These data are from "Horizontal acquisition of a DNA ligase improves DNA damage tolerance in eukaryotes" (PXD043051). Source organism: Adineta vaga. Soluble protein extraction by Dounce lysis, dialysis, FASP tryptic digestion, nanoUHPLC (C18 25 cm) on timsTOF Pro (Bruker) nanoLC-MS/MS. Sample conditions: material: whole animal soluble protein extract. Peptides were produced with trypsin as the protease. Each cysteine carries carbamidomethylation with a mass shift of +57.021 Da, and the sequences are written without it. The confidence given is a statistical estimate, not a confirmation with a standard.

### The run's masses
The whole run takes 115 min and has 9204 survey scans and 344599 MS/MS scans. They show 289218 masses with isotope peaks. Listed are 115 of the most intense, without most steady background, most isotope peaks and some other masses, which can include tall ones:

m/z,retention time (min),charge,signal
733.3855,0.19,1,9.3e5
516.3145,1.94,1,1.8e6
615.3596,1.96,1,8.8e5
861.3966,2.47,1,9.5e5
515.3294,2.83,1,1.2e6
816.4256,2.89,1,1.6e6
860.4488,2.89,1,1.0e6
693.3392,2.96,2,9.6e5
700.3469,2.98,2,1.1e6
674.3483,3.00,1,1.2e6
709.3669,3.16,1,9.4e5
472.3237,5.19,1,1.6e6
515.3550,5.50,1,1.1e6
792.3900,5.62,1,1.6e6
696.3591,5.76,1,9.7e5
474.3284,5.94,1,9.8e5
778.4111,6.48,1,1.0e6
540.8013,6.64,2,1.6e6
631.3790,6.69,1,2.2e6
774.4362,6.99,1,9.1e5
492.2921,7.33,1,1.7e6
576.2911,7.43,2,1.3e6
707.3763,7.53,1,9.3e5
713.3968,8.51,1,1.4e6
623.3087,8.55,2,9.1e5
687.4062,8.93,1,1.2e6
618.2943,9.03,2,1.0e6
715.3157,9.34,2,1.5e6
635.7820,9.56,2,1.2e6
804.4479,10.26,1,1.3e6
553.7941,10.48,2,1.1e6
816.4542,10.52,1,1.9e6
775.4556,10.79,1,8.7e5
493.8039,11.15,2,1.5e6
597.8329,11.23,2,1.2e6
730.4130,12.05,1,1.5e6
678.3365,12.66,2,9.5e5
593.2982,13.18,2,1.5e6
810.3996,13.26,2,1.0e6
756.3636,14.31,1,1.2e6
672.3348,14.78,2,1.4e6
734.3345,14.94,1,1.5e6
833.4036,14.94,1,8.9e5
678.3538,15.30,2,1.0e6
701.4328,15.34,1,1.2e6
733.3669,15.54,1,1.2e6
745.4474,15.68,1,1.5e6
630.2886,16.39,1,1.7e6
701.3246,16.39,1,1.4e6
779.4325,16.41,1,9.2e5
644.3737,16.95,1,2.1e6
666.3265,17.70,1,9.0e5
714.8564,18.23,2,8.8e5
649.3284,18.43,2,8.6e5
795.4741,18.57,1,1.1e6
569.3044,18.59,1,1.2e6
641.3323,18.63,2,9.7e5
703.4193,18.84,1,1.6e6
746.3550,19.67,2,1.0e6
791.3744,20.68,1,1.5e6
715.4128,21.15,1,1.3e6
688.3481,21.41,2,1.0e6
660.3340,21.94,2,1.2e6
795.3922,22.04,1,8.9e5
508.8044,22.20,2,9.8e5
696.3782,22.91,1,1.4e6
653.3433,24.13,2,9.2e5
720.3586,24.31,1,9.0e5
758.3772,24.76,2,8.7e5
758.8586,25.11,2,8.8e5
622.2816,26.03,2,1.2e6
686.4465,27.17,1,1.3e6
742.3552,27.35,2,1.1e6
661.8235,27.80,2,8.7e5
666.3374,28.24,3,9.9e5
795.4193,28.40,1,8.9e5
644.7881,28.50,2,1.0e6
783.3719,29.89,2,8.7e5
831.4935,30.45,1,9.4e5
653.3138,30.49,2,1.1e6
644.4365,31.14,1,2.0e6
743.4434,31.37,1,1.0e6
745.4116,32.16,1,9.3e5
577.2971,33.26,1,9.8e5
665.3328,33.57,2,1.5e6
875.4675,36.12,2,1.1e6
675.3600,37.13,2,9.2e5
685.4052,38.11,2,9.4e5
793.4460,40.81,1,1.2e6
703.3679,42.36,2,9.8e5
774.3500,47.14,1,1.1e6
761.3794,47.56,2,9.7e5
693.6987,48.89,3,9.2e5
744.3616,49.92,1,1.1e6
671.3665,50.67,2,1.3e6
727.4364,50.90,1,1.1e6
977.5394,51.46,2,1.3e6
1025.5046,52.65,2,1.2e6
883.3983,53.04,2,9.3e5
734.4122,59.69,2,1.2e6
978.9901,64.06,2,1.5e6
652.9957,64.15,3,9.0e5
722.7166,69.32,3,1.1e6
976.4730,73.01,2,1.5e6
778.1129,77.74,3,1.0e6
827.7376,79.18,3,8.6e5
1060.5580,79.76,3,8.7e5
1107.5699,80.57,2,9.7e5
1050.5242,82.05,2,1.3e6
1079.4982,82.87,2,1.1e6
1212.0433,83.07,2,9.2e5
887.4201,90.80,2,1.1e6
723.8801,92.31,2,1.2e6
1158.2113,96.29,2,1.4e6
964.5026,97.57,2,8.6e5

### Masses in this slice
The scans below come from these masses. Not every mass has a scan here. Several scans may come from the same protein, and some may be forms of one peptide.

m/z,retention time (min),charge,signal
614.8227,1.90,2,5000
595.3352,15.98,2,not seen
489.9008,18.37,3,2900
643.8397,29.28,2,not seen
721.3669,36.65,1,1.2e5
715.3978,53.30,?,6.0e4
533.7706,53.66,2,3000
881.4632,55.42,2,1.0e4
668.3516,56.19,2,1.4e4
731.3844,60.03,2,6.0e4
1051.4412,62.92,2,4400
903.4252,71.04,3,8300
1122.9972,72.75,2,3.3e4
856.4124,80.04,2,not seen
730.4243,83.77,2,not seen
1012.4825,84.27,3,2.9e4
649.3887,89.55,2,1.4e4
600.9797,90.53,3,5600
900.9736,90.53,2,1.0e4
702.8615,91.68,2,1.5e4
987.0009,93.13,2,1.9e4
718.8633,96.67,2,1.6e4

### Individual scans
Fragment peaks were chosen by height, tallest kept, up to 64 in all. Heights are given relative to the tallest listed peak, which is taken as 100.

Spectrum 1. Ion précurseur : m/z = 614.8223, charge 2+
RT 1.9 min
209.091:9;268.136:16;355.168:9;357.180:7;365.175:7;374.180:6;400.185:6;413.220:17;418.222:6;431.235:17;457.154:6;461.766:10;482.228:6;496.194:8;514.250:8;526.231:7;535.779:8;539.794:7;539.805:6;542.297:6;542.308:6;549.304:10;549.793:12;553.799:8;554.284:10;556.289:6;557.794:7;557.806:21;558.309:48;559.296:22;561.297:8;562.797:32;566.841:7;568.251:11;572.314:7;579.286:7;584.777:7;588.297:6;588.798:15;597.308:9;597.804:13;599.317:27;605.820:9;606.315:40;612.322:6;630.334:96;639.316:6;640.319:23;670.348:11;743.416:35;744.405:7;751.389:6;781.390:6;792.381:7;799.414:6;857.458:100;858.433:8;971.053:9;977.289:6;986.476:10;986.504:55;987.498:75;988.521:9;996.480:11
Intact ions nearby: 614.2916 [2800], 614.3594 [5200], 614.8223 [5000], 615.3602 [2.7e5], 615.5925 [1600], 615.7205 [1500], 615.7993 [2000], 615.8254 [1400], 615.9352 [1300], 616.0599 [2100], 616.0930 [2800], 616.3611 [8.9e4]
Matches:
1) NKENLAQQQR	0.99
Source protein: AAA+ ATPase domain-containing protein (EDS130_LOCUS22732, A0A814SV53, Adineta ricciae)
Assigned peaks: 857.458 = y7, 630.334 = y5, 986.504 = y8, 606.315 = precursor-NH3^2, 743.416 = y6, 599.317 = b5, 559.296 = y4, 557.806 = y9^2, 431.235 = y3, 670.348 = b6, 605.820 = precursor-H2O^2, 355.168 = b3-NH3, 357.180 = int ENL, 781.390 = b7-NH3

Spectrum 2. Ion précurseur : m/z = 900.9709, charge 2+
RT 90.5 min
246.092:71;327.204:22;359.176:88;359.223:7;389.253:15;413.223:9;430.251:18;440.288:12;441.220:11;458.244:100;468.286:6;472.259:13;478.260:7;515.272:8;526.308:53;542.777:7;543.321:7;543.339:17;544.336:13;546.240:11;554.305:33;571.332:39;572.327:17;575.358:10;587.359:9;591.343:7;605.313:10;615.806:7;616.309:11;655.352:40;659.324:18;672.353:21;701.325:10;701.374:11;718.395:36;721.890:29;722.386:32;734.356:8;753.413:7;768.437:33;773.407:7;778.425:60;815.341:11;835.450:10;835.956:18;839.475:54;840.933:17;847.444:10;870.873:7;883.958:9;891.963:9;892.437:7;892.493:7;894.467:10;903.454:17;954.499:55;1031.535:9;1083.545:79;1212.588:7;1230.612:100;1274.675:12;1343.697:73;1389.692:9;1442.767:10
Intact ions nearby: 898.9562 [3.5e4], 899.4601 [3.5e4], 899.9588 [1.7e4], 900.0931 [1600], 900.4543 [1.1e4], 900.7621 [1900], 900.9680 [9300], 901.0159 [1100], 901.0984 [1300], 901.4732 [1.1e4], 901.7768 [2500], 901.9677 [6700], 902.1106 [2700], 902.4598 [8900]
Matches:
1) MNLVLFEDALEHLTR	0.50
2) MNLVLFEDAIEHLTR	0.50
Mass alone cannot separate the I and L versions.
Source protein: AAA+ ATPase domain-containing protein (EDS130_LOCUS22732, A0A814SV53, Adineta ricciae)
Assigned peaks (first sequence): 1230.612 = y10, 458.244 = b4, 359.176 = b3, 1083.545 = y9, 1343.697 = y11, 246.092 = b2, 778.425 = y13^2, 954.499 = y8, 839.475 = y7, 526.308 = y4, 655.352 = y5, 571.332 = b5, 718.395 = b6, 554.305 = b5-NH3, 768.437 = y6, 722.386 = y12^2 isotope, 721.890 = y12^2, 327.204 = int NLV, 672.353 = y11^2, 430.251 = a4, 835.956 = y14^2 isotope, 389.253 = y3, 440.288 = int NLVL, 441.220 = b4-NH3, 701.374 = b6-NH3, 616.309 = y10^2 isotope, 1442.767 = y12, 835.450 = y14^2, 847.444 = b7, 891.963 = precursor-H2O^2, 615.806 = y10^2, 1212.588 = y10-H2O

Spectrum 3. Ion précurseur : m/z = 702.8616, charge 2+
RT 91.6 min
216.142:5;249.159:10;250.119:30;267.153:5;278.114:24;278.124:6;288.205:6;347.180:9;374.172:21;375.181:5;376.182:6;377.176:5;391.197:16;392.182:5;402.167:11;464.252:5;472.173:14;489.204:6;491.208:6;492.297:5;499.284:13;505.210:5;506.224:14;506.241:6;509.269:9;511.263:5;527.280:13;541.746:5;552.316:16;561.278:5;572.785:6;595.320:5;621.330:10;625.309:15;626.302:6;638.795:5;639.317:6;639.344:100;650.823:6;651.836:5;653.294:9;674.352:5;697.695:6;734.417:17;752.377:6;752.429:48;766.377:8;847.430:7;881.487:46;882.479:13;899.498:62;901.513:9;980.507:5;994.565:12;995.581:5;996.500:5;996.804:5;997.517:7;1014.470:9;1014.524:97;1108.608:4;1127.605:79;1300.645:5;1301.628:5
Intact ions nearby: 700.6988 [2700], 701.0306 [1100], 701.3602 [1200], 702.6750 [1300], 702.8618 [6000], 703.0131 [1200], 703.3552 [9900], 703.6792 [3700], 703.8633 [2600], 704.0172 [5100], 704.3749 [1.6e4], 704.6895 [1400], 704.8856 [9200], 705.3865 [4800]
Matches:
1) NYLDFISTYLR	0.99
Source protein: AAA+ ATPase domain-containing protein (EDS130_LOCUS22732, A0A814SV53, Adineta ricciae)
Assigned peaks: 639.344 = y5, 1014.524 = y8, 1127.605 = y9, 899.498 = y7, 752.429 = y6, 881.487 = y7-H2O, 250.119 = a2, 278.114 = b2, 374.172 = b3-NH3, 734.417 = y6-H2O, 552.316 = y4, 391.197 = b3, 506.224 = b4, 882.479 = y7-NH3, 621.330 = y5-H2O, 653.294 = b5, 766.377 = b6, 288.205 = y2, 392.182 = int YLD

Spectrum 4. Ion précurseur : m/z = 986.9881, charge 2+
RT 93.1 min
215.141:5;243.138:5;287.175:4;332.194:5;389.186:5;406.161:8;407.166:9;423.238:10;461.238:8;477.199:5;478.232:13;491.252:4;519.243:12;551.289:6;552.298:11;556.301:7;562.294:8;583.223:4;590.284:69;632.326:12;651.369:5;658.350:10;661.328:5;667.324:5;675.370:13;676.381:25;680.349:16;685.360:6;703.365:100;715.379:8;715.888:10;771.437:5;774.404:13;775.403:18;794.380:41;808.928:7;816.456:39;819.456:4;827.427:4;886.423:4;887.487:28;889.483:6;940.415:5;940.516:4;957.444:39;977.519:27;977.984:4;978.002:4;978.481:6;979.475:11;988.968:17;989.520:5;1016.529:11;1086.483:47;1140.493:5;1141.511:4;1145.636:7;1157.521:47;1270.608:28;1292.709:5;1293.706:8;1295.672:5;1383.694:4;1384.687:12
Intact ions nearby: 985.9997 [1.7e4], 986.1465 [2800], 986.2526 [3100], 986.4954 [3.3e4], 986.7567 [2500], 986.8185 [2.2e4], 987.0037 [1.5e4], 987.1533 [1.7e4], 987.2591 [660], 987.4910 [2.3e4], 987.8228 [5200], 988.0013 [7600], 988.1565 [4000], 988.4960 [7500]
Matches:
1) AIFEEILAEYNEQFTR	0.99
Source protein: AAA+ ATPase domain-containing protein (EDS130_LOCUS22732, A0A814SV53, Adineta ricciae)
Assigned peaks: 703.365 = b6, 590.284 = b5, 1086.483 = y8, 1157.521 = y9, 794.380 = y6, 957.444 = y7, 816.456 = b7, 887.487 = b8, 1270.608 = y10, 675.370 = a6, 519.243 = int IFEE, 1016.529 = b9, 423.238 = y3, 461.238 = b4, 406.161 = int FEE, 551.289 = y4, 685.360 = b6-H2O, 978.481 = precursor-NH3^2, 940.415 = y7-NH3, 332.194 = b3, 1140.493 = y9-NH3, 886.423 = y14-NH3^2, 1383.694 = y11, 977.984 = precursor-H2O^2

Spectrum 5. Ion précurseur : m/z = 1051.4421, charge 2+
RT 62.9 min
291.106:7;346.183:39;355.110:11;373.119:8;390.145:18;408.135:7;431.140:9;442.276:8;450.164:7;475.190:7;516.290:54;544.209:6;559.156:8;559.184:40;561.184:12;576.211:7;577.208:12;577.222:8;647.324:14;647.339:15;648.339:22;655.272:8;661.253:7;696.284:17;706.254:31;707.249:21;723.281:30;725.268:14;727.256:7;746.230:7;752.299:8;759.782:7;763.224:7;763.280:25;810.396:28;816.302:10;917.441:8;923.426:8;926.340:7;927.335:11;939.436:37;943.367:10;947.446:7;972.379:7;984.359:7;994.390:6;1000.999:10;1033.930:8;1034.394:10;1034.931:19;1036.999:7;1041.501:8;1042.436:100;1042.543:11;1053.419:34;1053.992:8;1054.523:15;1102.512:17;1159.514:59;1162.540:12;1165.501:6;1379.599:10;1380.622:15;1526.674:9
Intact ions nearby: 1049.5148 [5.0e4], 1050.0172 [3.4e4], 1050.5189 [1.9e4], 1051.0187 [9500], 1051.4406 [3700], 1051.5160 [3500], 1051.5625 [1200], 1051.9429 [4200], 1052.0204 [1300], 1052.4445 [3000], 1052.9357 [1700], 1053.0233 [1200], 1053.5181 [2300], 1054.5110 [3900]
Matches:
1) QCTGEFGYGYEYMGLNGR	0.99
Source protein: AAA+ ATPase domain-containing protein (EDS130_LOCUS22732, A0A814SV53, Adineta ricciae)
Assigned peaks: 1042.436 = precursor-H2O^2, 1159.514 = y10, 516.290 = y5, 559.184 = b5-NH3, 346.183 = y3, 939.436 = y8, 706.254 = b6-NH3, 723.281 = b6, 810.396 = y7, 763.280 = b7-NH3, 390.145 = b3, 1102.512 = y9, 647.324 = y6, 943.367 = b8, 1379.599 = y12, 1526.674 = y13, 373.119 = b3-NH3, 926.340 = b8-NH3, 576.211 = b5

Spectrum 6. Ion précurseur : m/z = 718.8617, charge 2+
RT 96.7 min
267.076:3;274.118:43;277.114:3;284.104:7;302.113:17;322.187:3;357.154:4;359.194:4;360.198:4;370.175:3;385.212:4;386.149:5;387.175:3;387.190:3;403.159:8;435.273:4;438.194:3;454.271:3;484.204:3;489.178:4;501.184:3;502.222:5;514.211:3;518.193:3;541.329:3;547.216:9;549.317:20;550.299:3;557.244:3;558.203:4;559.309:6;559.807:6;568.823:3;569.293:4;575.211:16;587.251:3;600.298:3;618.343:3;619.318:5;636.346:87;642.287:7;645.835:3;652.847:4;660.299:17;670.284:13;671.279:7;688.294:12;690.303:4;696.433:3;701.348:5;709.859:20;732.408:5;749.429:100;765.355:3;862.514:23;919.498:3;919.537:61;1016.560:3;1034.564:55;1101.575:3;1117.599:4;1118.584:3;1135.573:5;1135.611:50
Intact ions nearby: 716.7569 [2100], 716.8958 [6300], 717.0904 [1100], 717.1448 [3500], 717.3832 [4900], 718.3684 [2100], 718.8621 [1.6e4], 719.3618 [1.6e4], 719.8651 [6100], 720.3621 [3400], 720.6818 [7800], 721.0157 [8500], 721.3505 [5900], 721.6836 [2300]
Matches:
1) DWTDGLLSNIFR	0.99
Source protein: AAA+ ATPase domain-containing protein (EDS130_LOCUS22732, A0A814SV53, Adineta ricciae)
Assigned peaks: 749.429 = y6, 636.346 = y5, 919.537 = y8, 1034.564 = y9, 1135.611 = y10, 274.118 = a2, 862.514 = y7, 549.317 = y4, 709.859 = precursor-H2O^2, 660.299 = a6, 302.113 = b2, 575.211 = b5, 670.284 = b6-H2O, 688.294 = b6, 547.216 = a5, 403.159 = b3, 284.104 = b2-H2O, 559.807 = y10-H2O^2 isotope, 559.309 = y10-H2O^2, 732.408 = y6-NH3, 619.318 = y5-NH3, 435.273 = y3, 1117.599 = y10-H2O, 322.187 = y2, 1016.560 = y9-H2O, 387.190 = int TDGL, 1118.584 = y10-NH3, 518.193 = b4

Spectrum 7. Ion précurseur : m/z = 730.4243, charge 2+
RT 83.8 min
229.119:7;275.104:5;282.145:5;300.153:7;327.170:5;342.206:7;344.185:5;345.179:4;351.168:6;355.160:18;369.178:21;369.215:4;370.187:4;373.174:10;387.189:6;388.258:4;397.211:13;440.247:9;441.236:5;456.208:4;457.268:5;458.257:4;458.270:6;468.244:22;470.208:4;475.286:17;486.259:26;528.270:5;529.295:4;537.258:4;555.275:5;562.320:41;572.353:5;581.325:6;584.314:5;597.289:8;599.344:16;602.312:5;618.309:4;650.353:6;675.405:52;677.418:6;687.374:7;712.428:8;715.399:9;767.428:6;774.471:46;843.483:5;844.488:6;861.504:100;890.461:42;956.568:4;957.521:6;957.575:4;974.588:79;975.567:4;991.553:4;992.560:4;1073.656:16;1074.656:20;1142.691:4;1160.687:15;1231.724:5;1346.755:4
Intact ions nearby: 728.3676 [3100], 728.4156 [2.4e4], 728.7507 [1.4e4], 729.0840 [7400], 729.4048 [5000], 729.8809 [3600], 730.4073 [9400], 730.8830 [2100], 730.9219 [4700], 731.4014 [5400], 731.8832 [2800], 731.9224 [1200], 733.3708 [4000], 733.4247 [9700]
Matches:
1) IDASVLSVISSQLK	0.99
Source protein: AAA+ ATPase domain-containing protein (EDS130_LOCUS22732, A0A814SV53, Adineta ricciae)
Assigned peaks: 861.504 = y8, 974.588 = y9, 675.405 = y6, 774.471 = y7, 562.320 = y5, 486.259 = b5, 468.244 = b5-H2O, 369.178 = b4-H2O, 1074.656 = y10 isotope, 475.286 = y4, 599.344 = b6, 1073.656 = y10, 1160.687 = y11, 373.174 = int DASV, 300.153 = b3, 229.119 = b2, 387.189 = b4, 767.428 = b8-H2O, 581.325 = b6-H2O, 844.488 = y8-NH3, 1231.724 = y12, 843.483 = y8-H2O, 282.145 = b3-H2O, 1346.755 = y13, 388.258 = y3, 957.575 = y9-NH3, 956.568 = y9-H2O, 1142.691 = y11-H2O, 458.257 = y4-NH3

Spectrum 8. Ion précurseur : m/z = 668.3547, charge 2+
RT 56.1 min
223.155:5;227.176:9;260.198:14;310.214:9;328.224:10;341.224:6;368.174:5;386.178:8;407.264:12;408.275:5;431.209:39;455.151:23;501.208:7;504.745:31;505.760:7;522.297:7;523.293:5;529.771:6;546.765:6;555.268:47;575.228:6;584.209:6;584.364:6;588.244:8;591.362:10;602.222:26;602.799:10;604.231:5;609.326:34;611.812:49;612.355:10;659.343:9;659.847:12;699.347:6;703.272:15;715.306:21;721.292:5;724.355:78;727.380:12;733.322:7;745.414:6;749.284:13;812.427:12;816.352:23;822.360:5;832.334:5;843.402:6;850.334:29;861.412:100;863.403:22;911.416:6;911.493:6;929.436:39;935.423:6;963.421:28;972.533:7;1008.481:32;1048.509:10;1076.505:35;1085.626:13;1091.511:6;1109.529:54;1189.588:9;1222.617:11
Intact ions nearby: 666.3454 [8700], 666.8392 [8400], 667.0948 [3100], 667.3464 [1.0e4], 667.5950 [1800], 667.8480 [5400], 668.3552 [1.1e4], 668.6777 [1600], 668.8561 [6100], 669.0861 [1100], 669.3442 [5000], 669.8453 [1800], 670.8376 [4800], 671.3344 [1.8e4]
Matches:
1) ILTFHDSDFLK	0.99
Source protein: AAA+ ATPase domain-containing protein (EDS130_LOCUS22732, A0A814SV53, Adineta ricciae)
Assigned peaks: 861.412 = y7, 724.355 = y6, 1109.529 = y9, 611.812 = y10^2, 555.268 = y9^2, 431.209 = y7^2, 929.436 = b8, 1076.505 = b9, 609.326 = y5, 1008.481 = y8, 504.745 = y8^2, 455.151 = int HDSD, 260.198 = y2, 407.264 = y3, 727.380 = b6, 659.847 = precursor-NH3^2, 1222.617 = y10, 328.224 = b3, 612.355 = b5, 602.799 = y10-H2O^2, 1048.509 = a9, 659.343 = precursor-H2O^2, 310.214 = b3-H2O, 1189.588 = b10, 227.176 = b2, 501.208 = int TFHD, 522.297 = y4, 1091.511 = y9-H2O, 843.402 = y7-H2O

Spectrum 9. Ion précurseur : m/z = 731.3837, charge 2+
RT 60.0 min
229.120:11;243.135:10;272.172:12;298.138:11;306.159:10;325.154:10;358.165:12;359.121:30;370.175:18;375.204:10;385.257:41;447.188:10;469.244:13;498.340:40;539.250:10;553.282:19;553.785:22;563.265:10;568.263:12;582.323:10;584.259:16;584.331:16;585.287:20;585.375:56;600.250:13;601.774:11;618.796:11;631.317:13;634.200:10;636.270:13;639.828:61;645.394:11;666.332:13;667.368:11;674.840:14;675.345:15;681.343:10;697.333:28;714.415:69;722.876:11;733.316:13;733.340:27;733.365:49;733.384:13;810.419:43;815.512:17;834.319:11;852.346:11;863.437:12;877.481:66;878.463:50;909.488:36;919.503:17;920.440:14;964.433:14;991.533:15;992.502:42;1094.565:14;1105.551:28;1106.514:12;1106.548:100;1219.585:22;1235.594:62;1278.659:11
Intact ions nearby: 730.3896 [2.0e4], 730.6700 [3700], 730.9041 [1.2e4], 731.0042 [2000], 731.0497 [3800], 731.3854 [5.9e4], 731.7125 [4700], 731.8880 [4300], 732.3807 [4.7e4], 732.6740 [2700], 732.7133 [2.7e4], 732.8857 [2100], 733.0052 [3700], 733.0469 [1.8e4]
Matches:
1) LDELLTSDVEISK	0.65
Source protein: AAA+ ATPase domain-containing protein (EDS130_LOCUS22732, A0A814SV53, Adineta ricciae), if the peptide is right
Assigned peaks: 878.463 = y8, 584.331 = b5, 675.345 = y12^2 isotope, 991.533 = y9, 674.840 = y12^2, 666.332 = y12-NH3^2, 358.165 = b3, 229.120 = b2, 722.876 = precursor-NH3^2, 667.368 = b6-H2O
Probable co-eluting peptide: LAPSNAVIIYDMR (2+, m/z 731.89): 306.159 = y2, 697.333 = y5, 810.419 = y6, 909.488 = y7, 1094.565 = y9, 1278.659 = y11

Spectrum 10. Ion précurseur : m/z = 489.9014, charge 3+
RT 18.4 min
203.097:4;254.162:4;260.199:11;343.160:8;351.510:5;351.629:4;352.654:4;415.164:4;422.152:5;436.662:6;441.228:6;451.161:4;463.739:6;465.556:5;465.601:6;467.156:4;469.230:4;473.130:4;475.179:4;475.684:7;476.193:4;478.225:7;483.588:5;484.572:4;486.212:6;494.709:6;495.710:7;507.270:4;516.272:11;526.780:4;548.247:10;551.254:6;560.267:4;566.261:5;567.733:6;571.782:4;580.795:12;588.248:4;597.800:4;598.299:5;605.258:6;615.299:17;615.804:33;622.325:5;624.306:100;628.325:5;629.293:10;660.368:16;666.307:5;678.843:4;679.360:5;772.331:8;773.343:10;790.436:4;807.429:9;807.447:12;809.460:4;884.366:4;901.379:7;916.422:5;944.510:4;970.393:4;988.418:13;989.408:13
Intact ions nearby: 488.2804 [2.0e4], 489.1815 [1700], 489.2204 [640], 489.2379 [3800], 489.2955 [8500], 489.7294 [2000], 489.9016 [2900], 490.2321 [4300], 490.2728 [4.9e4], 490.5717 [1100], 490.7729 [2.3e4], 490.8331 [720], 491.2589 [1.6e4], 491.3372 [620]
Matches:
1) GYSESHFREDLK	0.98
Source protein: AAA+ ATPase domain-containing protein (EDS130_LOCUS22732, A0A814SV53, Adineta ricciae)
Assigned peaks: 624.306 = y10^2, 615.804 = y10-NH3^2, 615.299 = y10-H2O^2, 660.368 = y5, 580.795 = y9^2, 260.199 = y2, 516.272 = y8^2, 548.247 = int FRED, 807.429 = y6, 463.739 = y7-H2O^2, 571.782 = y9-H2O^2, 944.510 = y7, 507.270 = y8-H2O^2

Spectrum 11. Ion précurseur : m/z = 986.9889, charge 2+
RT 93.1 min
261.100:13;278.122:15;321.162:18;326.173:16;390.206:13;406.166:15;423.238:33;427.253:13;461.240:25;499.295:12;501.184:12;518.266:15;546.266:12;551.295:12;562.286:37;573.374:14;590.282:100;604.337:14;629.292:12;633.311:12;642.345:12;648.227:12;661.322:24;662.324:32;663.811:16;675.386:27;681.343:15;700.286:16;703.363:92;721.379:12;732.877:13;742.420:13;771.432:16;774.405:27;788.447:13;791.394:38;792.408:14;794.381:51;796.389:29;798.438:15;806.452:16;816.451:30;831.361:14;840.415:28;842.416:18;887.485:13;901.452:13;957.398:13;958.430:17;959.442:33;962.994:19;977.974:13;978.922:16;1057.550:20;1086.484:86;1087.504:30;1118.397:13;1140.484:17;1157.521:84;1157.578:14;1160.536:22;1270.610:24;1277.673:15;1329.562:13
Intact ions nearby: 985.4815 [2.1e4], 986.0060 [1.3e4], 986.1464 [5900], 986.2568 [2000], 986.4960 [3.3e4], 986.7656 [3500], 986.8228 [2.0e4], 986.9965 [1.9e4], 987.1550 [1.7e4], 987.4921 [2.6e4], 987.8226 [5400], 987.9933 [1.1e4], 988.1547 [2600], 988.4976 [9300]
Same precursor as scan 4 and at about the same time. Recurring here: scan 4's b7, b8, y3, y4, y6, y8, y9 and y10.
Matches:
1) AIFEEILAEYNEQFTR	0.99
Source protein: AAA+ ATPase domain-containing protein (EDS130_LOCUS22732, A0A814SV53, Adineta ricciae)
Assigned peaks: 590.282 = b5, 703.363 = b6, 1086.484 = y8, 1157.521 = y9, 794.381 = y6, 562.286 = a5, 423.238 = y3, 662.324 = y5-H2O, 816.451 = b7, 461.240 = b4, 1270.610 = y10, 1140.484 = y9-NH3, 798.438 = b7-H2O, 977.974 = precursor-H2O^2, 887.485 = b8, 427.253 = int EILA, 551.295 = y4

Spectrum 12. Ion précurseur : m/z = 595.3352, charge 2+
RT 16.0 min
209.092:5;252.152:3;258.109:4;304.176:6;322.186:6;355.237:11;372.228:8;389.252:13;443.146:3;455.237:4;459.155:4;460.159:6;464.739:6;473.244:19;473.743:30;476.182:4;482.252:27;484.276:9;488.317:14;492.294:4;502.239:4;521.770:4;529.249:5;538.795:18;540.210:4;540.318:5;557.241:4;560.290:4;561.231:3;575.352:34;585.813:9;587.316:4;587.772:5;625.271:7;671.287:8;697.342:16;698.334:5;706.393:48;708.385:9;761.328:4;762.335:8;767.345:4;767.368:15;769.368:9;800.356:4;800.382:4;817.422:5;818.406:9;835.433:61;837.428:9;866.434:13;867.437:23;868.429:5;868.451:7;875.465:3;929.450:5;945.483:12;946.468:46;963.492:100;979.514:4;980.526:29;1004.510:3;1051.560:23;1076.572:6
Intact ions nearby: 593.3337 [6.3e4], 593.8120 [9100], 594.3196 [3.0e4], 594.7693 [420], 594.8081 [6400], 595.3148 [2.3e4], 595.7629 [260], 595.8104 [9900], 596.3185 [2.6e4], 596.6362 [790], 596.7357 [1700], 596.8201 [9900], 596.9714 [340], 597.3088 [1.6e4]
Matches:
1) LIQEMSVNKK	0.99
Source protein: AAA+ ATPase domain-containing protein (EDS130_LOCUS22732, A0A814SV53, Adineta ricciae)
Assigned peaks: 963.492 = y8, 835.433 = y7, 706.393 = y6, 946.468 = y8-NH3, 575.352 = y5, 473.743 = y8-NH3^2, 482.252 = y8^2, 473.244 = y8-H2O^2, 538.795 = y9^2, 488.317 = y4, 389.252 = y3, 945.483 = y8-H2O, 355.237 = b3, 484.276 = b4, 818.406 = y7-NH3, 372.228 = y3-NH3, 1076.572 = y9, 817.422 = y7-H2O, 476.182 = int QEMS, 258.109 = int QE

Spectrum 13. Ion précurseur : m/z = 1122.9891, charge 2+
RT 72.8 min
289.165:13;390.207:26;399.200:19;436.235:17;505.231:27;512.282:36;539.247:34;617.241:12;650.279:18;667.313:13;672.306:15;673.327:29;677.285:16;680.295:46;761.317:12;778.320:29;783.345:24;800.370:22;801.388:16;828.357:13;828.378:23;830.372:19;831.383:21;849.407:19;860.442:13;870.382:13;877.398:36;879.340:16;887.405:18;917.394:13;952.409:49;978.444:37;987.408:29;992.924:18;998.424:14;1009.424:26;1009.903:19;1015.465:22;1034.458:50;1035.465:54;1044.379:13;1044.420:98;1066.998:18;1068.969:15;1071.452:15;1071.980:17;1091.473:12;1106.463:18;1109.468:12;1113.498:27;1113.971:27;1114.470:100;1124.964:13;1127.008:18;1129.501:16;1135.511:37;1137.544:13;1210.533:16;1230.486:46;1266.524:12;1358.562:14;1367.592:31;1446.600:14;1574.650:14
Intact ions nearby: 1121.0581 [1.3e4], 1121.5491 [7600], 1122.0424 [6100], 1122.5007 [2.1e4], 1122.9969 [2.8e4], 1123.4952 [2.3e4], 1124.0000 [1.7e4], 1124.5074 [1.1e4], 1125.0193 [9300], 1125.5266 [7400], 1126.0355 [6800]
Matches:
1) NLNGLCQSGAWGCFDEFNR	0.99
Source protein: AAA+ ATPase domain-containing protein (EDS130_LOCUS22732, A0A814SV53, Adineta ricciae)
Assigned peaks: 1114.470 = precursor-NH3^2, 1044.420 = y8, 952.409 = y16^2, 1230.486 = y9, 680.295 = y5, 512.282 = b5, 987.408 = y7, 778.320 = y13-H2O^2, 1113.971 = precursor-H2O^2, 1009.424 = y17^2, 783.345 = b7-NH3, 1015.465 = b10, 800.370 = b7, 399.200 = b4, 887.405 = b8, 436.235 = y3, 672.306 = b6, 1358.562 = y11, 998.424 = b10-NH3, 289.165 = y2, 870.382 = b8-NH3

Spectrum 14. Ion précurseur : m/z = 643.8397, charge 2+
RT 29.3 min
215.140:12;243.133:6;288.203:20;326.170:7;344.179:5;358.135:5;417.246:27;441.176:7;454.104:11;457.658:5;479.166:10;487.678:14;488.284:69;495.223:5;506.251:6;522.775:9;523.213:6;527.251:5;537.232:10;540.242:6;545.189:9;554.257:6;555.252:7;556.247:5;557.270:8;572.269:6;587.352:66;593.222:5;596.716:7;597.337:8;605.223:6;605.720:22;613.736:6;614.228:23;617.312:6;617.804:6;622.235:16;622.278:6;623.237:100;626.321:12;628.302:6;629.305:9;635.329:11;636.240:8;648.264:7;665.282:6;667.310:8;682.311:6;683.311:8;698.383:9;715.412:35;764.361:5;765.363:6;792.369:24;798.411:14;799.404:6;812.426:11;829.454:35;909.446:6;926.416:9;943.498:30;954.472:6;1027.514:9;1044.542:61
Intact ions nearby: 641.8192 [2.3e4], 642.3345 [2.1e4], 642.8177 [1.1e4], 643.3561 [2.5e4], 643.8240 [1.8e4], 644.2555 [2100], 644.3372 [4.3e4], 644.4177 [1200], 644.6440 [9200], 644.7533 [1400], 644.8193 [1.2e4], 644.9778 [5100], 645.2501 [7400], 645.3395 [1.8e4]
Matches:
1) EITNNQVAEIR	0.99
Source protein: AAA+ ATPase domain-containing protein (EDS130_LOCUS22732, A0A814SV53, Adineta ricciae)
Assigned peaks: 488.284 = y4, 587.352 = y5, 1044.542 = y9, 715.412 = y6, 829.454 = y7, 943.498 = y8, 417.246 = y3, 288.203 = y2, 215.140 = a2, 812.426 = y7-NH3, 635.329 = precursor-NH3^2, 522.775 = y9^2, 1027.514 = y9-NH3, 698.383 = y6-NH3, 326.170 = b3-H2O, 572.269 = b5, 554.257 = b5-H2O, 243.133 = b2, 682.311 = b6-H2O, 344.179 = b3

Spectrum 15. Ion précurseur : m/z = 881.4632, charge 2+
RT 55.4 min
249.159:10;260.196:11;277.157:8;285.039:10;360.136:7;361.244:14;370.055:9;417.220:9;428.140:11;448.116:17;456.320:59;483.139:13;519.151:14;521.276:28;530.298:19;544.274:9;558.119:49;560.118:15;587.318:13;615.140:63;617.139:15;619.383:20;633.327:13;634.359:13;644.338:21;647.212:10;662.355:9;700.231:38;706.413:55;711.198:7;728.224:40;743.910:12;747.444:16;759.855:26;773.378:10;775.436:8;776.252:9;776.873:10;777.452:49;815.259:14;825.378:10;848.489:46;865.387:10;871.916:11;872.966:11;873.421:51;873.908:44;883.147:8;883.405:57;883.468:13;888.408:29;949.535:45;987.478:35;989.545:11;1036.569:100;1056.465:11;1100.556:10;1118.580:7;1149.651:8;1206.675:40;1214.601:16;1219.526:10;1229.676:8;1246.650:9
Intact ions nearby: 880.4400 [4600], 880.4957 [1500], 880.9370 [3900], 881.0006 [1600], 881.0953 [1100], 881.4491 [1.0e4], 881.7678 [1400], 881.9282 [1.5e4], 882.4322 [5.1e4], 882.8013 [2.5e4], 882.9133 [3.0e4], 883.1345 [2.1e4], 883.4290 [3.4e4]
Matches:
1) YLASINIVDEGPNGTAK	0.99
Source protein: AAA+ ATPase domain-containing protein (EDS130_LOCUS22732, A0A814SV53, Adineta ricciae)
Assigned peaks: 987.478 = y10, 888.408 = y9, 644.338 = y7, 530.298 = b5-H2O, 747.444 = a7, 1214.601 = y12, 587.318 = y6, 634.359 = a6, 989.545 = b9, 249.159 = a2, 773.378 = y8, 1100.556 = y11, 662.355 = b6, 417.220 = b4-H2O, 277.157 = b2, 775.436 = b7, 1118.580 = b10

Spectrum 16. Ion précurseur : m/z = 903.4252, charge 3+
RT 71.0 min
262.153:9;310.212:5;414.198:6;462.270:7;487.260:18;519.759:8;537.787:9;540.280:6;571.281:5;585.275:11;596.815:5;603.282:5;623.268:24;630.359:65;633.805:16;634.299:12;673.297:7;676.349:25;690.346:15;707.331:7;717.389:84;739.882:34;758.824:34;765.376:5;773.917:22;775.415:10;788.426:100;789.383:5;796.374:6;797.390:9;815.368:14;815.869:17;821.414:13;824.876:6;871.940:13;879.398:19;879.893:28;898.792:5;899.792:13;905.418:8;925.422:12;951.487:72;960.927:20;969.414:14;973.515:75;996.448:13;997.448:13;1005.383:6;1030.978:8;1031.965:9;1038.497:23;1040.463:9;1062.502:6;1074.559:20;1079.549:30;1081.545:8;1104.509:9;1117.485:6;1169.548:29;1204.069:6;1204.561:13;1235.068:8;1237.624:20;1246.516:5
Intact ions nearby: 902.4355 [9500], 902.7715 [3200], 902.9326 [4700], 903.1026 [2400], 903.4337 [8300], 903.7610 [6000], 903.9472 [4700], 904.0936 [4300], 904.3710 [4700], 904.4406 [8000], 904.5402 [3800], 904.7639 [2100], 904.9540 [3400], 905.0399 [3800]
Matches:
1) LQPHCAMMFEVGDLQYASPATVSR	0.90
Source protein: AAA+ ATPase domain-containing protein (EDS130_LOCUS22732, A0A814SV53, Adineta ricciae)
Assigned peaks: 788.426 = y8, 717.389 = y7, 951.487 = y9, 630.359 = y6, 758.824 = b13^2, 1079.549 = y10, 879.893 = b15^2 isotope, 623.268 = b10^2, 960.927 = b16^2, 879.398 = b15^2, 815.869 = b14^2 isotope, 969.414 = b8, 815.368 = b14^2, 996.448 = b17^2, 262.153 = y2, 462.270 = y4, 707.331 = b6, 540.280 = y10^2, 414.198 = int GDLQ, 596.815 = y11^2

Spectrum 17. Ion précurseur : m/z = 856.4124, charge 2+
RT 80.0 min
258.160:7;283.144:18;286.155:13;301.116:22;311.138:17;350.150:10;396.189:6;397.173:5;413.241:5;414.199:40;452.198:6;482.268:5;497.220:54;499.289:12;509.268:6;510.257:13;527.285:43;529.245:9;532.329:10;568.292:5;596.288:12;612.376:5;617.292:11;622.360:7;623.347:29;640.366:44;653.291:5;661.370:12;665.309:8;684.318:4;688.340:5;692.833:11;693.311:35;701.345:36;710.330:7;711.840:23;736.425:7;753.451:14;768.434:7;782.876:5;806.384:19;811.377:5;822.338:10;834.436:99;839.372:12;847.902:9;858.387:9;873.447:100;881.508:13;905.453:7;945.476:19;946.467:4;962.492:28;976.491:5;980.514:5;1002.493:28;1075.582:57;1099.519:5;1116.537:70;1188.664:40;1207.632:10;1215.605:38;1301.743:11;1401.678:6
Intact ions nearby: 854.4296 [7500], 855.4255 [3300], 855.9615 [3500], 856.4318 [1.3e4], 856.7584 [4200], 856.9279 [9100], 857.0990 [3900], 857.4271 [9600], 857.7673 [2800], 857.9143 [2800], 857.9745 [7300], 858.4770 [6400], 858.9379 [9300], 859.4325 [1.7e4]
Matches:
1) FYWVNEPDELMIR	0.99
Source protein: AAA+ ATPase domain-containing protein (EDS130_LOCUS22732, A0A814SV53, Adineta ricciae)
Assigned peaks: 873.447 = y7, 1116.537 = y9, 497.220 = b3, 1215.605 = y10, 701.345 = y11^2, 1002.493 = y8, 283.144 = a2, 311.138 = b2, 286.155 = int WV, 839.372 = b6, 596.288 = b4, 661.370 = y5, 692.833 = y11-NH3^2, 350.150 = int YW, 532.329 = y4, 822.338 = b6-NH3, 847.902 = precursor-NH3^2, 258.160 = int WV-CO, 710.330 = b5, 1401.678 = y11, 1099.519 = y9-NH3, 782.876 = y12^2, 568.292 = a4, 811.377 = a6

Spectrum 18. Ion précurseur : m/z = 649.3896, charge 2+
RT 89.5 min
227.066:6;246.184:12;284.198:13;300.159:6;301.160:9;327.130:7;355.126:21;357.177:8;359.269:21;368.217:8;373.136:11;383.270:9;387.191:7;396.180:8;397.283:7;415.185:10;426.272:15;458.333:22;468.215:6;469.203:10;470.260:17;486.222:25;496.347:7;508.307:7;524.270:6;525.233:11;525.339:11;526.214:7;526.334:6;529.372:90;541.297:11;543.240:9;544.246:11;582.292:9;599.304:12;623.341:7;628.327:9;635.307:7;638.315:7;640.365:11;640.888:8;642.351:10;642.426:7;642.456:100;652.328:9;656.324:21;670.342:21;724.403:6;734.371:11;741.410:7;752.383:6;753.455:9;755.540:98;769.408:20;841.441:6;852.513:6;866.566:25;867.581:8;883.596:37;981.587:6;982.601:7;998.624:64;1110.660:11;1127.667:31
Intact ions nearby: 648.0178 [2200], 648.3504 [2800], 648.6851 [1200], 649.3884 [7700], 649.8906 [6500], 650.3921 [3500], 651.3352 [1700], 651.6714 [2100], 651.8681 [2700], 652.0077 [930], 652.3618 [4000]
Matches:
1) GLEDQLLAVIVK	0.99
Source protein: AAA+ ATPase domain-containing protein (EDS130_LOCUS22732, A0A814SV53, Adineta ricciae)
Assigned peaks: 642.456 = y6, 755.540 = y7, 529.372 = y5, 998.624 = y9, 883.596 = y8, 1127.667 = y10, 866.566 = y8-NH3, 486.222 = int LEDQ, 458.333 = y4, 359.269 = y3, 355.126 = int EDQ-H2O, 656.324 = b6, 769.408 = b7, 470.260 = int DQLL, 426.272 = int QLLA, 284.198 = int LAV, 246.184 = y2, 373.136 = int EDQ, 525.233 = b5-H2O, 415.185 = b4, 543.240 = b5, 628.327 = a6, 357.177 = int DQL, 397.283 = int LLAV, 526.214 = b5-NH3, 741.410 = a7, 638.315 = b6-H2O, 752.383 = b7-NH3, 981.587 = y9-NH3, 300.159 = b3

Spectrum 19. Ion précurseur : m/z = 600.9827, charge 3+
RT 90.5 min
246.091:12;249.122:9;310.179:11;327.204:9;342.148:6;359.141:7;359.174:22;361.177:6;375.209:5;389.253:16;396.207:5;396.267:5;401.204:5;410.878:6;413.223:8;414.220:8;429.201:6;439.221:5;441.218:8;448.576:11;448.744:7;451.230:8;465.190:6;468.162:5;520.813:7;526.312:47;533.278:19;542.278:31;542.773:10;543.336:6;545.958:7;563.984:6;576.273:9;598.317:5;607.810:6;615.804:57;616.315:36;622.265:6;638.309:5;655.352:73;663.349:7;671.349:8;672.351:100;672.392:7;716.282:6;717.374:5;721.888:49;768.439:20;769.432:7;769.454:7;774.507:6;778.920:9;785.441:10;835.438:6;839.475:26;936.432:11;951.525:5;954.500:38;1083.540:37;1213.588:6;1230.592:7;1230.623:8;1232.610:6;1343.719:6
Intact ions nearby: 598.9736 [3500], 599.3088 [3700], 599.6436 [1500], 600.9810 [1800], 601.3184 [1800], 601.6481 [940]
Matches:
1) MNLVLFEDALEHLTR	0.50
2) MNLVLFEDAIEHLTR	0.50
Mass alone cannot separate the I and L versions.
Source protein: AAA+ ATPase domain-containing protein (EDS130_LOCUS22732, A0A814SV53, Adineta ricciae)
Assigned peaks (first sequence): 672.351 = y11^2, 655.352 = y5, 615.804 = y10^2, 721.888 = y12^2, 526.312 = y4, 954.500 = y8, 1083.540 = y9, 542.278 = y9^2, 839.475 = y7, 359.174 = b3, 768.439 = y6, 533.278 = y9-H2O^2, 389.253 = y3, 246.091 = b2, 327.204 = int NLV, 1230.623 = y10, 441.218 = b4-NH3, 451.230 = int ALEH, 663.349 = y11-H2O^2, 769.432 = y13-H2O^2, 1343.719 = y11, 342.148 = b3-NH3, 835.438 = y14^2, 429.201 = int EDAL, 1213.588 = y10-NH3

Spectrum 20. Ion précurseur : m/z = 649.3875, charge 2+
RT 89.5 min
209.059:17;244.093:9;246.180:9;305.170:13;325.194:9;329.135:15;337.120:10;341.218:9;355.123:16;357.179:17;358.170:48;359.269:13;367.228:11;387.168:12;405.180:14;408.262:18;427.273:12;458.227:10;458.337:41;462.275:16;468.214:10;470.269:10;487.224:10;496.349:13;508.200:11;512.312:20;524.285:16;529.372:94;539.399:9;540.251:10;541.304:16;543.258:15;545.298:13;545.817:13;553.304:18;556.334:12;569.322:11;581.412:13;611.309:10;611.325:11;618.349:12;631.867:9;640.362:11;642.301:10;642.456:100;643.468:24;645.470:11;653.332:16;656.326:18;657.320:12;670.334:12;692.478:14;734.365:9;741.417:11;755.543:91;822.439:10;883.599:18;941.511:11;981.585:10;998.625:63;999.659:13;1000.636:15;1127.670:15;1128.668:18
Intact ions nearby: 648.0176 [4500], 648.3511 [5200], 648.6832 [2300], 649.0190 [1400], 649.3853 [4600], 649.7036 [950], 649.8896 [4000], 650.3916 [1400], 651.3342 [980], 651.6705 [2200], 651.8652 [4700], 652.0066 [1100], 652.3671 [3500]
The same precursor as scan 18 and at about the same time. Recurring here: scan 18's y3, y4, y5, y6, y7, y8, y9 and y10.
Matches:
1) GLEDQLLAVIVK	0.99
Source protein: AAA+ ATPase domain-containing protein (EDS130_LOCUS22732, A0A814SV53, Adineta ricciae)
Assigned peaks: 642.456 = y6, 529.372 = y5, 755.543 = y7, 998.625 = y9, 458.337 = y4, 656.326 = b6, 883.599 = y8, 1128.668 = y10 isotope, 357.179 = int DQL, 1127.670 = y10, 359.269 = y3, 822.439 = b8-H2O, 246.180 = y2, 244.093 = int DQ

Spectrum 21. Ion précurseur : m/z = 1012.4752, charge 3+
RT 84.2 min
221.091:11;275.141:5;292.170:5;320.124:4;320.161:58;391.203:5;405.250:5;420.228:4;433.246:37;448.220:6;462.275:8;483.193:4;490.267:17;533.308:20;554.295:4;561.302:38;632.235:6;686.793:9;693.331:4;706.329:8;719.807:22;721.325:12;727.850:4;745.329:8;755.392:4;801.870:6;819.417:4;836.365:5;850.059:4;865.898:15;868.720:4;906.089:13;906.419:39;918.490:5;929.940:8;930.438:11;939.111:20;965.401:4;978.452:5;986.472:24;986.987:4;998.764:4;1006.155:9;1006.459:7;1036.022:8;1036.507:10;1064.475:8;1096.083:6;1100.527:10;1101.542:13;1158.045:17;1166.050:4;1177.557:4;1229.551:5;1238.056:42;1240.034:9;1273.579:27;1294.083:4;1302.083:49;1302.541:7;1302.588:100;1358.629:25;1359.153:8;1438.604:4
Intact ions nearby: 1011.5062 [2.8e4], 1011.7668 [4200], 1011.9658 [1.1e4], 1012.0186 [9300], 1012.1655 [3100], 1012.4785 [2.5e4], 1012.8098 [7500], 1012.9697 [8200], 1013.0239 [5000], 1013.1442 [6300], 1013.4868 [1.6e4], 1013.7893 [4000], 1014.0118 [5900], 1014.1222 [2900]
Matches:
1) GYVLGACDEVLQQLDDHTMALQGMAGSR	0.99
Source protein: AAA+ ATPase domain-containing protein (EDS130_LOCUS22732, A0A814SV53, Adineta ricciae)
Assigned peaks: 1302.588 = y24^2 isotope, 320.161 = b3, 1302.083 = y24^2, 1238.056 = y22^2, 906.419 = y25^3 isotope, 561.302 = b6, 433.246 = b4, 1273.579 = y23^2, 1358.629 = y25^2, 986.472 = y18^2, 533.308 = a6, 939.111 = y26^3, 1158.045 = y21^2, 490.267 = b5, 865.898 = y16^2, 906.089 = y25^3, 721.325 = b7, 221.091 = b2, 930.438 = y17^2 isotope, 1100.527 = y20^2, 1064.475 = b10, 1036.022 = y19^2, 706.329 = y7, 929.940 = y17^2, 745.329 = y14^2, 1006.459 = precursor-H2O^3, 801.870 = y15^2, 405.250 = a4, 292.170 = a3, 836.365 = b8, 1229.551 = b22^2, 819.417 = y8, 965.401 = b9, 1177.557 = b11

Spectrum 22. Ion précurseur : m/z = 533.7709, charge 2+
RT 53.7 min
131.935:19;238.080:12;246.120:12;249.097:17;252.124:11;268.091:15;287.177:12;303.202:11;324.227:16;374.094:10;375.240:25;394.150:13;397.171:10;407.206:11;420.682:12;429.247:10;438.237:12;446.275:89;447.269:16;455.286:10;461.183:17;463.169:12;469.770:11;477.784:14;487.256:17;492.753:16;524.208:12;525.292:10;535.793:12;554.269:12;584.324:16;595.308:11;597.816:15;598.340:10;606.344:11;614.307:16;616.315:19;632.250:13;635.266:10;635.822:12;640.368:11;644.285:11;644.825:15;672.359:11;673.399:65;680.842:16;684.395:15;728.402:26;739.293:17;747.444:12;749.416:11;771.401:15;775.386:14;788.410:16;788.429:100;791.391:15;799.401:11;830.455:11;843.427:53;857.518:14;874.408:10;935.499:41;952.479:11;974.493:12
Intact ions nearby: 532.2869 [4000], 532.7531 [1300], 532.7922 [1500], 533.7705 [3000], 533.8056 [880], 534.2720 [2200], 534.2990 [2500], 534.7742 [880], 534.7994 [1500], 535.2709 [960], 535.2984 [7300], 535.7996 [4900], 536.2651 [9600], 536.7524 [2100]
Matches:
1) MFDNIASLR	0.99
Source protein: AAA+ ATPase domain-containing protein (EDS130_LOCUS22732, A0A814SV53, Adineta ricciae)
Assigned peaks: 788.429 = y7, 446.275 = y4, 673.399 = y6, 935.499 = y8, 375.240 = y3, 771.401 = y7-NH3, 394.150 = b3, 429.247 = y4-NH3, 874.408 = b8-H2O

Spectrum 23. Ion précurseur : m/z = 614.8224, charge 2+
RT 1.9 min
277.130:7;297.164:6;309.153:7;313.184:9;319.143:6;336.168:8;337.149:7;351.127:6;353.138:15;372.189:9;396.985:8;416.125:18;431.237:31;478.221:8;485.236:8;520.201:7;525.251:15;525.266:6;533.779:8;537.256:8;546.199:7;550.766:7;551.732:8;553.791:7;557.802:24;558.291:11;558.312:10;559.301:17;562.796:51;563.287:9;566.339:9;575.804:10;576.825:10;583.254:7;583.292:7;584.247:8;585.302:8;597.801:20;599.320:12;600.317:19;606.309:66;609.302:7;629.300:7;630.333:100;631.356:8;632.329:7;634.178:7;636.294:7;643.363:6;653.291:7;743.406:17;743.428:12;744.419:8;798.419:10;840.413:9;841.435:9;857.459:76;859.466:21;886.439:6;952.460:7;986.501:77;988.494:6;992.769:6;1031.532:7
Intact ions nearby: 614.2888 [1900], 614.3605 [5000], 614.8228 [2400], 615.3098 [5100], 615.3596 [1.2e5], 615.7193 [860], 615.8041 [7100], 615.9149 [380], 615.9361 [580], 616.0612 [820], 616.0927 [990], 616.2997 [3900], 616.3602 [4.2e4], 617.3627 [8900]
The same precursor as scan 1 and at about the same time. Shared peaks include that scan's b5, y3, y4, y5, y7, y8 and y9^2.
Matches:
1) NKENLAQQQR	0.99
Source protein: AAA+ ATPase domain-containing protein (EDS130_LOCUS22732, A0A814SV53, Adineta ricciae)
Assigned peaks: 630.333 = y5, 986.501 = y8, 857.459 = y7, 606.309 = precursor-NH3^2, 431.237 = y3, 557.802 = y9^2, 559.301 = y4, 599.320 = b5, 798.419 = b7, 372.189 = b3, 485.236 = y8-NH3^2

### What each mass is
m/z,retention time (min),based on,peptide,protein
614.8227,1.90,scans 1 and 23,NKENLAQQQR,AAA+ ATPase domain-containing protein (A0A814SV53)
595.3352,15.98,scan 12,LIQEMSVNKK,AAA+ ATPase domain-containing protein (A0A814SV53)
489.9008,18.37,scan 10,GYSESHFREDLK,AAA+ ATPase domain-containing protein (A0A814SV53)
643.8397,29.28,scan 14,EITNNQVAEIR,AAA+ ATPase domain-containing protein (A0A814SV53)
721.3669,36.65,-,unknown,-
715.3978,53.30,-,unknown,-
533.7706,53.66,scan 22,MFDNIASLR,AAA+ ATPase domain-containing protein (A0A814SV53)
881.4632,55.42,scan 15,YLASINIVDEGPNGTAK,AAA+ ATPase domain-containing protein (A0A814SV53)
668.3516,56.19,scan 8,ILTFHDSDFLK,AAA+ ATPase domain-containing protein (A0A814SV53)
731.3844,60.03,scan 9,LDELLTSDVEISK (uncertain),"AAA+ ATPase domain-containing protein (A0A814SV53), if the peptide is right"
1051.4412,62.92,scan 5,QCTGEFGYGYEYMGLNGR,AAA+ ATPase domain-containing protein (A0A814SV53)
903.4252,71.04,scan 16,LQPHCAMMFEVGDLQYASPATVSR,AAA+ ATPase domain-containing protein (A0A814SV53)
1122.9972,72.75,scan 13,NLNGLCQSGAWGCFDEFNR,AAA+ ATPase domain-containing protein (A0A814SV53)
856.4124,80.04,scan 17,FYWVNEPDELMIR,AAA+ ATPase domain-containing protein (A0A814SV53)
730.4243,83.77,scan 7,IDASVLSVISSQLK,AAA+ ATPase domain-containing protein (A0A814SV53)
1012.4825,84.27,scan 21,GYVLGACDEVLQQLDDHTMALQGMAGSR,AAA+ ATPase domain-containing protein (A0A814SV53)
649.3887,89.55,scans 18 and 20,GLEDQLLAVIVK,AAA+ ATPase domain-containing protein (A0A814SV53)
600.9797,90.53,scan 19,MNLVLFEDALEHLTR (I or L uncertain),AAA+ ATPase domain-containing protein (A0A814SV53)
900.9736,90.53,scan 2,MNLVLFEDALEHLTR (I or L uncertain),AAA+ ATPase domain-containing protein (A0A814SV53)
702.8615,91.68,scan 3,NYLDFISTYLR,AAA+ ATPase domain-containing protein (A0A814SV53)
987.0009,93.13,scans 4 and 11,AIFEEILAEYNEQFTR,AAA+ ATPase domain-containing protein (A0A814SV53)
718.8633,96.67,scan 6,DWTDGLLSNIFR,AAA+ ATPase domain-containing protein (A0A814SV53)

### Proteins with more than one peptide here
- Scans 1, 2, 3, 4, 5, 6, 7, 8, 10, 11, 12, 13, 14, 15, 16, 17, 18, 19, 20, 21, 22 and 23: 18 peptides of AAA+ ATPase domain-containing protein (EDS130_LOCUS22732, A0A814SV53, Adineta ricciae). These scans cover residues 512-539, 683-691, 862-892, 958-990, 1250-1261, 1309-1332, 1461-1477, 1853-1883, 1928-1939, 2128-2138, 2144-2153, 2251-2261, 2584-2594, 2681-2692 and 2705-2714 of its 3609 residues. Scan 9 may belong here too.